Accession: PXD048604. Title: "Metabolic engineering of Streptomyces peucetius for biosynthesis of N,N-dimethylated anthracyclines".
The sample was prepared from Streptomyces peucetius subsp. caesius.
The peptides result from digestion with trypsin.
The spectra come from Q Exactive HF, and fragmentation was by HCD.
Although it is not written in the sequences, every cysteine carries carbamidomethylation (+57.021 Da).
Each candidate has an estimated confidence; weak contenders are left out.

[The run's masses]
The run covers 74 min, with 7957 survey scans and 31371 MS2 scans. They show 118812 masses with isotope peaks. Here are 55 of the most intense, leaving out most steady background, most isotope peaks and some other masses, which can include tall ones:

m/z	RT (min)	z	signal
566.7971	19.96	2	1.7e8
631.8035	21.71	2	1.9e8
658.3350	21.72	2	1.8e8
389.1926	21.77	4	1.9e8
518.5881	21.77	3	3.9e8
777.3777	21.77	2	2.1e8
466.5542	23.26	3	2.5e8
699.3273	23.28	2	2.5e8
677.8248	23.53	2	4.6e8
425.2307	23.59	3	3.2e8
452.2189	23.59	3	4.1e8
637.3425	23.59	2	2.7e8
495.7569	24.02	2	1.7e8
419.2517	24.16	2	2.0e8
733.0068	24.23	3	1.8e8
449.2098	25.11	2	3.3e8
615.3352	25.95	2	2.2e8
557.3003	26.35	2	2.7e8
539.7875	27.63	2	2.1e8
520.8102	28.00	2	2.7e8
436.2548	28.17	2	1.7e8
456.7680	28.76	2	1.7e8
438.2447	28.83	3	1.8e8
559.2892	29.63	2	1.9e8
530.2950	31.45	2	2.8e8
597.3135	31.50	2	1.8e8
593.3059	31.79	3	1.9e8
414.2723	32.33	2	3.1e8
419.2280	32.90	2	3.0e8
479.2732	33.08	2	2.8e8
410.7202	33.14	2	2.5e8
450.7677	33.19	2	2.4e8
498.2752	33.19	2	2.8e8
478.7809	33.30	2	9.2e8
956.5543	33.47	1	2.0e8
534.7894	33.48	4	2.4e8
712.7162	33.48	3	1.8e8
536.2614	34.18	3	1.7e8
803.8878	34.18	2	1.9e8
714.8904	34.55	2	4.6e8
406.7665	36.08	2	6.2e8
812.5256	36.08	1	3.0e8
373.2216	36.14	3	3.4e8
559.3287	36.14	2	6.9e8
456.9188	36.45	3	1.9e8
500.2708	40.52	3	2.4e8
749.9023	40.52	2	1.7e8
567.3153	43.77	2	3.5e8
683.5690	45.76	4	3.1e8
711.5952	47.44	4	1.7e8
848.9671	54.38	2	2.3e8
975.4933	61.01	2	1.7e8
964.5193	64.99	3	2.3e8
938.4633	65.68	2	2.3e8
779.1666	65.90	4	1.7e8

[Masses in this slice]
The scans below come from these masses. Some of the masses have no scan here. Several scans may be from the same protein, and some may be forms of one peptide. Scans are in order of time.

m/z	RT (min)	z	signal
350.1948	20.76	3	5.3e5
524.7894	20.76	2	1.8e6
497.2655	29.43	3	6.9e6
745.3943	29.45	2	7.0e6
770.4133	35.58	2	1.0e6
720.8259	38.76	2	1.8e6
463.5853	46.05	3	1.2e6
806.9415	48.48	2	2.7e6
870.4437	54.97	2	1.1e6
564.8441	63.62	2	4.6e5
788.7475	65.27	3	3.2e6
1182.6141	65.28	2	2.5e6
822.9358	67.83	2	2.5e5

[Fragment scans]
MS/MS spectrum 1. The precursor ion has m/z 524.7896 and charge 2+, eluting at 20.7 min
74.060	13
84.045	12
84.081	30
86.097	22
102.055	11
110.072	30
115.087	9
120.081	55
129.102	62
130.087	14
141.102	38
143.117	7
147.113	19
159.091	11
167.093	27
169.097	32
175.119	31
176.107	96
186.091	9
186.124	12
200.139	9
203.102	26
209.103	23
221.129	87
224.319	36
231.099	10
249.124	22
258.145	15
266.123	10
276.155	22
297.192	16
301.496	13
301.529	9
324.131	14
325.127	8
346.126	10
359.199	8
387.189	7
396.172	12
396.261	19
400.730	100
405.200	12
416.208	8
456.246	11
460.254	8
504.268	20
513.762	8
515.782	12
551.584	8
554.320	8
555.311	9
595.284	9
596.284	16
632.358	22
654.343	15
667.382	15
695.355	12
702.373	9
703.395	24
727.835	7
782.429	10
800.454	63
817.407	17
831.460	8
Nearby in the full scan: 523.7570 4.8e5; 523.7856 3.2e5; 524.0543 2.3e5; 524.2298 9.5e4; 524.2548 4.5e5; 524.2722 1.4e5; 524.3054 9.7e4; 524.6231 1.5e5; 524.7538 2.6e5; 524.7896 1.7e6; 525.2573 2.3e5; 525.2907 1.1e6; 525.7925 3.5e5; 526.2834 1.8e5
Fragment assignments: y_1 +K 147.113 | y_2 +E 276.155 | y_3 +E 405.200 | y_4 +V 504.268 | y_5 +K 632.358 | y_6 +A 703.395 | y_7 +P 800.454 | y_7++ 400.730 | b_2 +FT 249.124 | y_1-H2O 129.102 | y_1-NH3 130.087 | y_2-H2O 258.145 | y_3-H2O 387.189 | a_2 221.129 | precursor-H2O++ 515.782 | internal PAK 297.192 | internal PAKV 396.261 | internal PAKVEE 654.343 | imm. T 74.060 | imm. E-H2O 84.045 | imm. K-NH3 84.081 | imm. E 102.055 | imm. F 120.081
Candidates:
  FTPAKVEEK, probability 0.99
Source protein: DNA polymerase I (polA, A0ABY6I3S5)

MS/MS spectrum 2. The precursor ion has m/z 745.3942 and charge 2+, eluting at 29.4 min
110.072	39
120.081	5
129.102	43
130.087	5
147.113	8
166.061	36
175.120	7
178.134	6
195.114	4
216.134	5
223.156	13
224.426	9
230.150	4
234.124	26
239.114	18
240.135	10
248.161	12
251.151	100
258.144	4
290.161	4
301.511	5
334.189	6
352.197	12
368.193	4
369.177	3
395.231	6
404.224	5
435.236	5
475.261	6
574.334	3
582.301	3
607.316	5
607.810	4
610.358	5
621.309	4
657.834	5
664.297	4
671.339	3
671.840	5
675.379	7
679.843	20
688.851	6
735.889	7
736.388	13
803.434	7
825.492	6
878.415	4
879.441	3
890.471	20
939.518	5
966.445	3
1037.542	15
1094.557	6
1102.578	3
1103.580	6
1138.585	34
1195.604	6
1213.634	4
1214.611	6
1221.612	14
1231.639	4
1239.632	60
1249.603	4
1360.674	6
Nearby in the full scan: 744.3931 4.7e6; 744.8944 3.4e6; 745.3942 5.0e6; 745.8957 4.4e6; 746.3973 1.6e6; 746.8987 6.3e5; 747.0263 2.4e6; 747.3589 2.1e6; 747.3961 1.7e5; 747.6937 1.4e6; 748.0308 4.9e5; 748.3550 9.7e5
Fragment assignments: y_1 +R 175.120 | y_4 +ATG 404.224 | y_5 +A 475.261 | y_6 +V 574.334 | y_7 +T 675.379 | y_8 +Q 803.434 | y_9 +S 890.471 | y_10 +F 1037.542 | y_11 +T 1138.585 | y_12 +T 1239.632 | y_13++ +H 688.851 | b_2 +IH 251.151 | b_3 +T 352.197 | y_12-H2O 1221.612 | y_13-H2O++ 679.843 | b_3-H2O 334.189 | b_4-H2O 435.236 | b_5-H2O 582.301 | b_12-NH3++ 621.309 | a_2 223.156 | precursor-H2O++ 736.388 | internal HT 239.114 | imm. H 110.072 | imm. F 120.081
Candidates:
  IHTTFSQTVAATGR, probability 0.99
Source protein: DNA polymerase I (polA, A0ABY6I3S5)

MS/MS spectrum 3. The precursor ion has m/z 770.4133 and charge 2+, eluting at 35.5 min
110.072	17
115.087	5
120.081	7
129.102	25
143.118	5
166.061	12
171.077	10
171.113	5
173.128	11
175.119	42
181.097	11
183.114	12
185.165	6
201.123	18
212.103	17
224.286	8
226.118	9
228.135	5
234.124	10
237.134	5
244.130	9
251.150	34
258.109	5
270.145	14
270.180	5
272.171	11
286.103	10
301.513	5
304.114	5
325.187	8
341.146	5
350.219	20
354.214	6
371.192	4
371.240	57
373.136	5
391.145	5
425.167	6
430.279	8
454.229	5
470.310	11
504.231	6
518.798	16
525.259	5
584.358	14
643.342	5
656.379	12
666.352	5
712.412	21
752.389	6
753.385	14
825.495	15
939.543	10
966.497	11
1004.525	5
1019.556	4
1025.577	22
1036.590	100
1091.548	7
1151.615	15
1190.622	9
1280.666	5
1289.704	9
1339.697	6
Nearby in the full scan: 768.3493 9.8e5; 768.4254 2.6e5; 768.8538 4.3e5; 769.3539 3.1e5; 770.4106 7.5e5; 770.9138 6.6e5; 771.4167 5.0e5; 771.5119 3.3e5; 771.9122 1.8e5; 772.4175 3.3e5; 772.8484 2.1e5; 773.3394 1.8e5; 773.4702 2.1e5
Fragment assignments: y_1 +R 175.119 | y_3 +PV 371.240 | y_4 +V 470.310 | y_5 +N 584.358 | y_6 +Q 712.412 | y_7 +L 825.495 | y_8 +N 939.543 | y_9 +P 1036.590 | y_9++ 518.798 | y_10 +D 1151.615 | y_12 +ST 1339.697 | b_2 +LS 201.123 | b_5 +STD 504.231 | y_3-NH3 354.214 | y_9-NH3 1019.556 | b_2-H2O 183.114 | b_3-H2O 270.145 | b_4-H2O 371.192 | a_2 173.128 | internal PN 212.103 | internal NL 228.135 | internal STD-H2O 286.103 | internal STD 304.114 | internal PNL 325.187 | internal SSTD 391.145 | internal PNLQNV 666.352
Candidates:
  LSSTDPNLQNVPVR, probability 0.99
Source protein: DNA polymerase I (polA, A0ABY6I3S5)

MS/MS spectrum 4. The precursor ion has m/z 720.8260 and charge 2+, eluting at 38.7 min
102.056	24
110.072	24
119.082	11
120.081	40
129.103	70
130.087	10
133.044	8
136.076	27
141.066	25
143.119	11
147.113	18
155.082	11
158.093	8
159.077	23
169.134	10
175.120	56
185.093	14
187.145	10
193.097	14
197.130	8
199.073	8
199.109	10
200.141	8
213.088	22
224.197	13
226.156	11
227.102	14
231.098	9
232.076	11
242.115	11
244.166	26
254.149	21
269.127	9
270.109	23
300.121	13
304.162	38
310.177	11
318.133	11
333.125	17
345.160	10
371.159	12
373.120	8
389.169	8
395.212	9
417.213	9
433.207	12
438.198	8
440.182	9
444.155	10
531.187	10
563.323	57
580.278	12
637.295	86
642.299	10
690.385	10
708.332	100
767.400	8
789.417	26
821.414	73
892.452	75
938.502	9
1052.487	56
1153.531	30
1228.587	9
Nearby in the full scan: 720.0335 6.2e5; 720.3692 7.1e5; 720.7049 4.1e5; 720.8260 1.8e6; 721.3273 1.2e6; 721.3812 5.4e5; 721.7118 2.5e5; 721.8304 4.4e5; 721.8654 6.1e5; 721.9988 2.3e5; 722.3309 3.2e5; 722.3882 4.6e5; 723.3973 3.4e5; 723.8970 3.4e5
Fragment assignments: y_1 +R 175.120 | y_2 +E 304.162 | y_3 +E 433.207 | y_4 +F 580.278 | y_5 +G 637.295 | y_6 +A 708.332 | y_7 +L 821.414 | y_8 +A 892.452 | y_9 +C 1052.487 | y_10 +T 1153.531 | b_2 +AS 159.077 | b_4 +ET 389.169 | y_1-NH3 158.093 | b_2-H2O 141.066 | b_3-H2O 270.109 | b_4-H2O 371.159 | b_5-H2O 531.187 | internal ET-H2O 213.088 | internal ET 231.098 | internal CA 232.076 | internal SET-H2O 300.121 | internal SET 318.133 | internal TCA 333.125 | internal CAL 345.160 | imm. E 102.056 | imm. F 120.081 | imm. C(cam) 133.044
Candidates:
  ASETCALAGFEER, probability 0.99

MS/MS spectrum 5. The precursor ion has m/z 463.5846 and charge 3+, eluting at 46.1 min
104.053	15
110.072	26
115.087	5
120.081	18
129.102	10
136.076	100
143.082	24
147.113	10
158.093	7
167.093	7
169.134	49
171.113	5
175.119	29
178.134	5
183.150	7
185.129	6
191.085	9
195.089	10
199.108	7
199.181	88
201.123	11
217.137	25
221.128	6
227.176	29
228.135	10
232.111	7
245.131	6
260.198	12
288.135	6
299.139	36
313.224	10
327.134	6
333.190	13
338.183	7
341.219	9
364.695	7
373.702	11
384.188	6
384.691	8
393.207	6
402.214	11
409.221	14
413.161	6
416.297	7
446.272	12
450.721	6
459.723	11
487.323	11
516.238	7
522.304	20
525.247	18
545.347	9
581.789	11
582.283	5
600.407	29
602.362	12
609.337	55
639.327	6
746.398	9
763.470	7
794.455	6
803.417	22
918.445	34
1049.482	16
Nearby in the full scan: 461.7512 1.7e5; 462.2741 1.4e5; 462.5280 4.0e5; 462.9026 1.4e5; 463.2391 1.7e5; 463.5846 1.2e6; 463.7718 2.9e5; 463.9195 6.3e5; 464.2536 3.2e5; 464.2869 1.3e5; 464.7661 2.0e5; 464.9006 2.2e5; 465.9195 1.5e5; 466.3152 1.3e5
Fragment assignments: y_1 +R 175.119 | y_2 +Y 338.183 | y_3 +A 409.221 | y_4 +L 522.304 | y_5 +S 609.337 | y_6 +H 746.398 | y_6++ 373.702 | y_7 +G 803.417 | y_7++ 402.214 | y_8 +D 918.445 | y_8++ 459.723 | y_9 +M 1049.482 | y_9++ 525.247 | y_10++ +L 581.789 | b_2 +LL 227.176 | y_1-NH3 158.093 | y_6-H2O++ 364.695 | y_7-H2O++ 393.207 | y_8-H2O++ 450.721 | y_9-H2O++ 516.238 | a_2 199.181 | internal GH-CO 167.093 | internal LA 185.129 | internal GH 195.089 | internal SL 201.123 | internal LM-CO 217.137 | internal LM 245.131 | imm. M 104.053 | imm. H 110.072 | imm. Y 136.076
Candidates:
  LLLMDGHSLAYR, probability 0.99
Source protein: DNA polymerase I (polA, A0ABY6I3S5)

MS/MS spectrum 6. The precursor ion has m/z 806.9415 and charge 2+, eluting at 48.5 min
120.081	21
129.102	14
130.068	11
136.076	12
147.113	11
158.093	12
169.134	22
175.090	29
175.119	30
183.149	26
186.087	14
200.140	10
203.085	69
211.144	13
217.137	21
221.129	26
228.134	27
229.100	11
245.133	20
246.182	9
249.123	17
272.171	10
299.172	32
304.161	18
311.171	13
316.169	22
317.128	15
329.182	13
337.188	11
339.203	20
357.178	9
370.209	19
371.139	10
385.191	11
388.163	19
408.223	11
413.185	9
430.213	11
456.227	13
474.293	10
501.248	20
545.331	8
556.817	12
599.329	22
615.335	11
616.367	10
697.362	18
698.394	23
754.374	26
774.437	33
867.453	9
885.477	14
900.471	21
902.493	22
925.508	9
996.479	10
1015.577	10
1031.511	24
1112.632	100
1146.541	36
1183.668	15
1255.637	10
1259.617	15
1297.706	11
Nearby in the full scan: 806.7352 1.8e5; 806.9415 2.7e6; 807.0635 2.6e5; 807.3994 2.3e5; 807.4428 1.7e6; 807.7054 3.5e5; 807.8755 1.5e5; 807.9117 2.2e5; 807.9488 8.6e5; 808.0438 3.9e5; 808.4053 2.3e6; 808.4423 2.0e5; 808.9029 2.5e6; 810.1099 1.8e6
Fragment assignments: y_1 +K 147.113 | y_2 +V 246.182 | y_4 +DI 474.293 | y_5 +A 545.331 | y_6 +A 616.367 | y_8 +GT 774.437 | y_9 +Q 902.493 | y_10 +I 1015.577 | y_11 +P 1112.632 | y_11++ 556.817 | y_12 +A 1183.668 | y_13 +N 1297.706 | b_2 +MA 203.085 | b_3 +L 316.169 | b_4 +N 430.213 | b_5 +A 501.248 | y_1-H2O 129.102 | y_9-NH3 885.477 | b_4-NH3 413.185 | a_2 175.090 | internal ALN 299.172 | internal PIQ 339.203 | internal ALNA 370.209
Candidates:
  MALNAPIQGTAADIVK, probability 0.99
Source protein: DNA polymerase I (polA, A0ABY6I3S5)

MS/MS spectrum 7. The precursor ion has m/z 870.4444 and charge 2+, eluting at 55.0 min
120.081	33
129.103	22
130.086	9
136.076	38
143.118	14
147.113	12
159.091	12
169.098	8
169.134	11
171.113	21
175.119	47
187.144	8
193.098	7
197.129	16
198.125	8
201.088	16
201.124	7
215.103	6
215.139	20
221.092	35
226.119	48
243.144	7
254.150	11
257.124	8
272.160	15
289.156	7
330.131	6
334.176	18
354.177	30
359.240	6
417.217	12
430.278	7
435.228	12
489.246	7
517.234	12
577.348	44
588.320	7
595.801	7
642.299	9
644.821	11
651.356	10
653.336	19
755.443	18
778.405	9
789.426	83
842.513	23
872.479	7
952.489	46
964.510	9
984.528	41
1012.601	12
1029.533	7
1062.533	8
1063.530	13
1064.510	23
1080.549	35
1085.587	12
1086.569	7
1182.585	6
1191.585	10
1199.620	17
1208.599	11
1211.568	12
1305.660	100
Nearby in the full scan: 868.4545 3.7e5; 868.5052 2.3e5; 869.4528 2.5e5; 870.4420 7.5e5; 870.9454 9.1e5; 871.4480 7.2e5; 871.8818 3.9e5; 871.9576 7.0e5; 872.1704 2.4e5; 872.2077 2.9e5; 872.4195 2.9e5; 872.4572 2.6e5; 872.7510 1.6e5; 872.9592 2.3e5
Fragment assignments: y_1 +R 175.119 | y_3 +AL 359.240 | y_4 +A 430.278 | y_5 +F 577.348 | y_7 +PD 789.426 | y_8 +Y 952.489 | y_9 +Q 1080.549 | y_10 +Q 1208.599 | y_11 +P 1305.660 | y_11++ 653.336 | b_2 +YG 221.092 | b_3 +L 334.176 | b_4 +T 435.228 | y_9-H2O 1062.533 | y_9-NH3 1063.530 | y_10-NH3 1191.585 | y_10-H2O++ 595.801 | y_11-NH3++ 644.821 | b_4-H2O 417.217 | a_2 193.098 | internal GL-CO 143.118 | internal GL 171.113 | internal LT-CO 187.144 | internal LT-H2O 197.129 | internal PQ-CO 198.125 | internal LT 215.139 | internal PQ 226.119 | internal GLT-H2O 254.150 | internal QQ 257.124 | internal GLT 272.160 | internal PQQ 354.177 | imm. F 120.081 | imm. Y 136.076
Candidates:
  YGLTPQQYPDFAALR, probability 0.99
Source protein: DNA polymerase I (polA, A0ABY6I3S5)

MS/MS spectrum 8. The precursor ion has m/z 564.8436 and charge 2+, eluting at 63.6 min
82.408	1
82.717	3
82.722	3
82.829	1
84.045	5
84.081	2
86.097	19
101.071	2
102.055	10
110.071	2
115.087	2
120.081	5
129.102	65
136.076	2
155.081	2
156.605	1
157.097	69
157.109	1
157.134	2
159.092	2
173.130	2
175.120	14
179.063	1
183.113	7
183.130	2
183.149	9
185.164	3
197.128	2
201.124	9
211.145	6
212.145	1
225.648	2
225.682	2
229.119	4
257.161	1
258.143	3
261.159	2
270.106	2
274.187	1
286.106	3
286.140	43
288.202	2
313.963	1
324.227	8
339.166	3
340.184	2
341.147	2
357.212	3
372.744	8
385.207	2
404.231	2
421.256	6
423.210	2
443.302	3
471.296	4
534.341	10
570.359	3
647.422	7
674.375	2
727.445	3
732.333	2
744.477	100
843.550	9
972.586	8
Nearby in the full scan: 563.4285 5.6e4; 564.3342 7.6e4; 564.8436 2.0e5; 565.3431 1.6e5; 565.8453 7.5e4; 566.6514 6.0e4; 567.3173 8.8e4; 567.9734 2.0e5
Fragment assignments: y_1 +R 175.120 | y_2 +V 274.187 | y_3 +F 421.256 | y_4 +L 534.341 | y_5 +L 647.422 | y_6 +P 744.477 | y_6++ 372.744 | y_7 +V 843.550 | y_8 +E 972.586 | b_2 +GV 157.097 | b_3 +E 286.140 | b_4 +V 385.207 | y_1-H2O 157.109 | y_2-NH3 257.161 | y_3-NH3 404.231 | y_6-NH3 727.445 | a_2 129.102 | a_3 258.143 | a_4 357.212 | internal PL-CO 183.149 | internal VP 197.128 | internal VE-CO 201.124 | internal PL 211.145 | internal VE 229.119 | internal LF 261.159 | internal PLL 324.227 | internal PLLF 471.296 | imm. E-H2O 84.045 | imm. L/I 86.097 | imm. E 102.055 | imm. F 120.081
Candidates:
  GVEVPLLFVR, probability 0.99

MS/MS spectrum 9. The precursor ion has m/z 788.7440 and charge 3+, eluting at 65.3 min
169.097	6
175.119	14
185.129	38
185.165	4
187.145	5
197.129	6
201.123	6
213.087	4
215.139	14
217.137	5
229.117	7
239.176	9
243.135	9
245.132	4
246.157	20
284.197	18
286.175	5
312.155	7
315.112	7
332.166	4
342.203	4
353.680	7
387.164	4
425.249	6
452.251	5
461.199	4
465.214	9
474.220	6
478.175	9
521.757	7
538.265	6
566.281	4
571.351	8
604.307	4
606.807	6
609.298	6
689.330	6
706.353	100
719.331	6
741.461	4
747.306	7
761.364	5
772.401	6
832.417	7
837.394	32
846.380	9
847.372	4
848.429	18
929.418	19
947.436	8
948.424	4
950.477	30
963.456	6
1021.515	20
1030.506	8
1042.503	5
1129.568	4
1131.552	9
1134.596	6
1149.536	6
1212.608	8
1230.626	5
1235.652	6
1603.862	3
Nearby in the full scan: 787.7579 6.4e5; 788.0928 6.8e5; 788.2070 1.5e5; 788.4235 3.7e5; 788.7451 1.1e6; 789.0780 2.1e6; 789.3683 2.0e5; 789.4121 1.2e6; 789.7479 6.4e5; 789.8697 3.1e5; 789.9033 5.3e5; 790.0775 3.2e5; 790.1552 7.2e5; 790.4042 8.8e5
Fragment assignments: y_1 +R 175.119 | y_2 +A 246.157 | y_4 +YE 538.265 | y_5 +A 609.298 | y_6 +P 706.353 | y_6++ 353.680 | y_7 +M 837.394 | y_8 +L 950.477 | y_9 +A 1021.515 | y_10 +L 1134.596 | y_11 +T 1235.652 | y_15 1603.862 | b_2 +IA 185.129 | b_3 +V 284.197 | b_7 761.364 | b_10 +PTA 1030.506 | b_11 +V 1129.568 | b_12 +T 1230.626 | y_6-NH3 689.330 | b_12-H2O 1212.608 | internal PA 169.097 | internal TL-CO 187.145 | internal VP 197.129 | internal VT 201.123 | internal TL 215.139 | internal LM-CO 217.137 | internal LM 245.132 | internal TLA 286.175 | internal PGC 315.112 | internal PGCY 478.175
Candidates:
  IAVPGCYPTAVTLALMPAYEAR, probability 0.99

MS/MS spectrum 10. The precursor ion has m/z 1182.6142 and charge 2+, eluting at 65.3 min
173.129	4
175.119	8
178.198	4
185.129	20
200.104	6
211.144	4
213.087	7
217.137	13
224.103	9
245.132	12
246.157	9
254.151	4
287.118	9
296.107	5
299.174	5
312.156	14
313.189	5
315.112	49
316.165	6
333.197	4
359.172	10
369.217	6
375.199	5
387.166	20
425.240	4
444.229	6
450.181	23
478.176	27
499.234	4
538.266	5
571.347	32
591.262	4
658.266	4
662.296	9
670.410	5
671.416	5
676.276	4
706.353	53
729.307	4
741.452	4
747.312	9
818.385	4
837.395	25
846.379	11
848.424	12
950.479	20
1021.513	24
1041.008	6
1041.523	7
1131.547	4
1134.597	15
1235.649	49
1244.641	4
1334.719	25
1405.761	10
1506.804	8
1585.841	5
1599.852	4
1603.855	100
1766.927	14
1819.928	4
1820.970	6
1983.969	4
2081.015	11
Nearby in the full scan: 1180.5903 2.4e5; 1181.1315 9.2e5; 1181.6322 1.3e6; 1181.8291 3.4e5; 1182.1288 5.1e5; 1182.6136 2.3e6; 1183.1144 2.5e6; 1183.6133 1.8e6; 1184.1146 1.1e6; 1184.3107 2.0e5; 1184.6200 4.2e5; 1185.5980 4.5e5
Same neutral mass as scan 9, at another charge and at about the same time. Shared peaks include that scan's y_4, y_6, y_7, y_8, y_9, y_10, y_11 and y_15.
Fragment assignments: y_1 +R 175.119 | y_2 +A 246.157 | y_3 +E 375.199 | y_4 +Y 538.266 | y_6 +PA 706.353 | y_7 +M 837.395 | y_8 +L 950.479 | y_9 +A 1021.513 | y_10 +L 1134.597 | y_11 +T 1235.649 | y_12 +V 1334.719 | y_13 +A 1405.761 | y_14 +T 1506.804 | y_15 +P 1603.855 | y_16 +Y 1766.927 | y_18 +GC 1983.969 | y_19 +P 2081.015 | y_19++ 1041.008 | b_2 +IA 185.129 | y_15-H2O 1585.841 | internal LM-CO 217.137 | internal LM 245.132 | internal VPG 254.151 | internal PGC 315.112 | internal PTAV 369.217 | internal PGCY 478.176 | internal PGCYPT 676.276
Candidates:
  IAVPGCYPTAVTLALMPAYEAR, probability 0.99

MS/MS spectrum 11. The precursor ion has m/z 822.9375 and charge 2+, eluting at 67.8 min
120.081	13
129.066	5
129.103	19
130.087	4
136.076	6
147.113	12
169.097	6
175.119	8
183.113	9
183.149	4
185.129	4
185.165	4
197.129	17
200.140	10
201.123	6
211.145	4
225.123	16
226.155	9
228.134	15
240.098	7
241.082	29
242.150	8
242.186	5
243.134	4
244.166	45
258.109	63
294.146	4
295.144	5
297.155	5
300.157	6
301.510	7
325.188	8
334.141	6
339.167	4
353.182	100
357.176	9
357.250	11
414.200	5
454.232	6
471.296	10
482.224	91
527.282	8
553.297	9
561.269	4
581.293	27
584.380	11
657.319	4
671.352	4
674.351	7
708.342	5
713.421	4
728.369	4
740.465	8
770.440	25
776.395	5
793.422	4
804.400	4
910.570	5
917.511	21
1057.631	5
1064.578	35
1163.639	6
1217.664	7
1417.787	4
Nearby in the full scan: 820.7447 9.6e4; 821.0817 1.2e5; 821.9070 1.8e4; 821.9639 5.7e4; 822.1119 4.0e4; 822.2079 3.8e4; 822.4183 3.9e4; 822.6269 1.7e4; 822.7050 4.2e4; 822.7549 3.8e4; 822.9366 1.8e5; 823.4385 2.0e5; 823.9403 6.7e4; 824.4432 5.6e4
Fragment assignments: y_1 +K 147.113 | y_2 +P 244.166 | y_3 +L 357.250 | y_4 +N 471.296 | y_5 +L 584.380 | y_6 +E 713.421 | y_7 +G 770.440 | y_8 +F 917.511 | y_9 +F 1064.578 | y_10 +V 1163.639 | b_2 +[Gln->pyro-Glu]-QL 225.123 | b_3 +Q 353.182 | b_4 +E 482.224 | b_5 +V 581.293 | b_6 +F 728.369 | y_1-H2O 129.103 | y_1-NH3 130.087 | y_2-H2O 226.155 | a_2 197.129 | a_3 325.188 | a_4 454.232 | a_5 553.297 | internal LP-CO 183.149 | internal LP 211.145 | internal QE-H2O 240.098 | internal LQ 242.150 | internal EL 243.134 | internal QE 258.109 | internal FF 295.144 | internal GEL 300.157 | internal FGE 334.141 | internal QEV-H2O 339.167 | internal QEV 357.176 | internal GELN 414.200 | imm. F 120.081
Candidates:
  [Gln->pyro-Glu]-QLQEVFFGELNLPK, probability 0.99
Source protein: DNA polymerase I (polA, A0ABY6I3S5)
Probable second peptide in the scan: NLSLCFGLPLLLER [z=2] - y_1 175.119 | b_2 228.134 | y_6 740.465 | y_8 910.570 | y_10 1217.664 | y_12 1417.787

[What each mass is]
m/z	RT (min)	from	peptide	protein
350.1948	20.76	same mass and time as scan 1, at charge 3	FTPAKVEEK	polA
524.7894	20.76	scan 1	FTPAKVEEK	polA
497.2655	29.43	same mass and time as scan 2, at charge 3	IHTTFSQTVAATGR	polA
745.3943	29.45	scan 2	IHTTFSQTVAATGR	polA
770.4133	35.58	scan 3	LSSTDPNLQNVPVR	polA
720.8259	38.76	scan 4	ASETCALAGFEER	-
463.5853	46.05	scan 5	LLLMDGHSLAYR	polA
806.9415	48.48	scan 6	MALNAPIQGTAADIVK	polA
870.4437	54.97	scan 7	YGLTPQQYPDFAALR	polA
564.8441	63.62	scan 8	GVEVPLLFVR	-
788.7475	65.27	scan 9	IAVPGCYPTAVTLALMPAYEAR	-
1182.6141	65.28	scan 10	IAVPGCYPTAVTLALMPAYEAR	-
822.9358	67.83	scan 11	[Gln->pyro-Glu]-QLQEVFFGELNLPK	polA

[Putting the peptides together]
- Scans 1, 2, 3, 5, 6, 7 and 11: 7 peptides of DNA polymerase I (polA, A0ABY6I3S5). These scans cover residues 16-27, 173-196, 558-571, 627-654 and 815-830 of its 902 residues.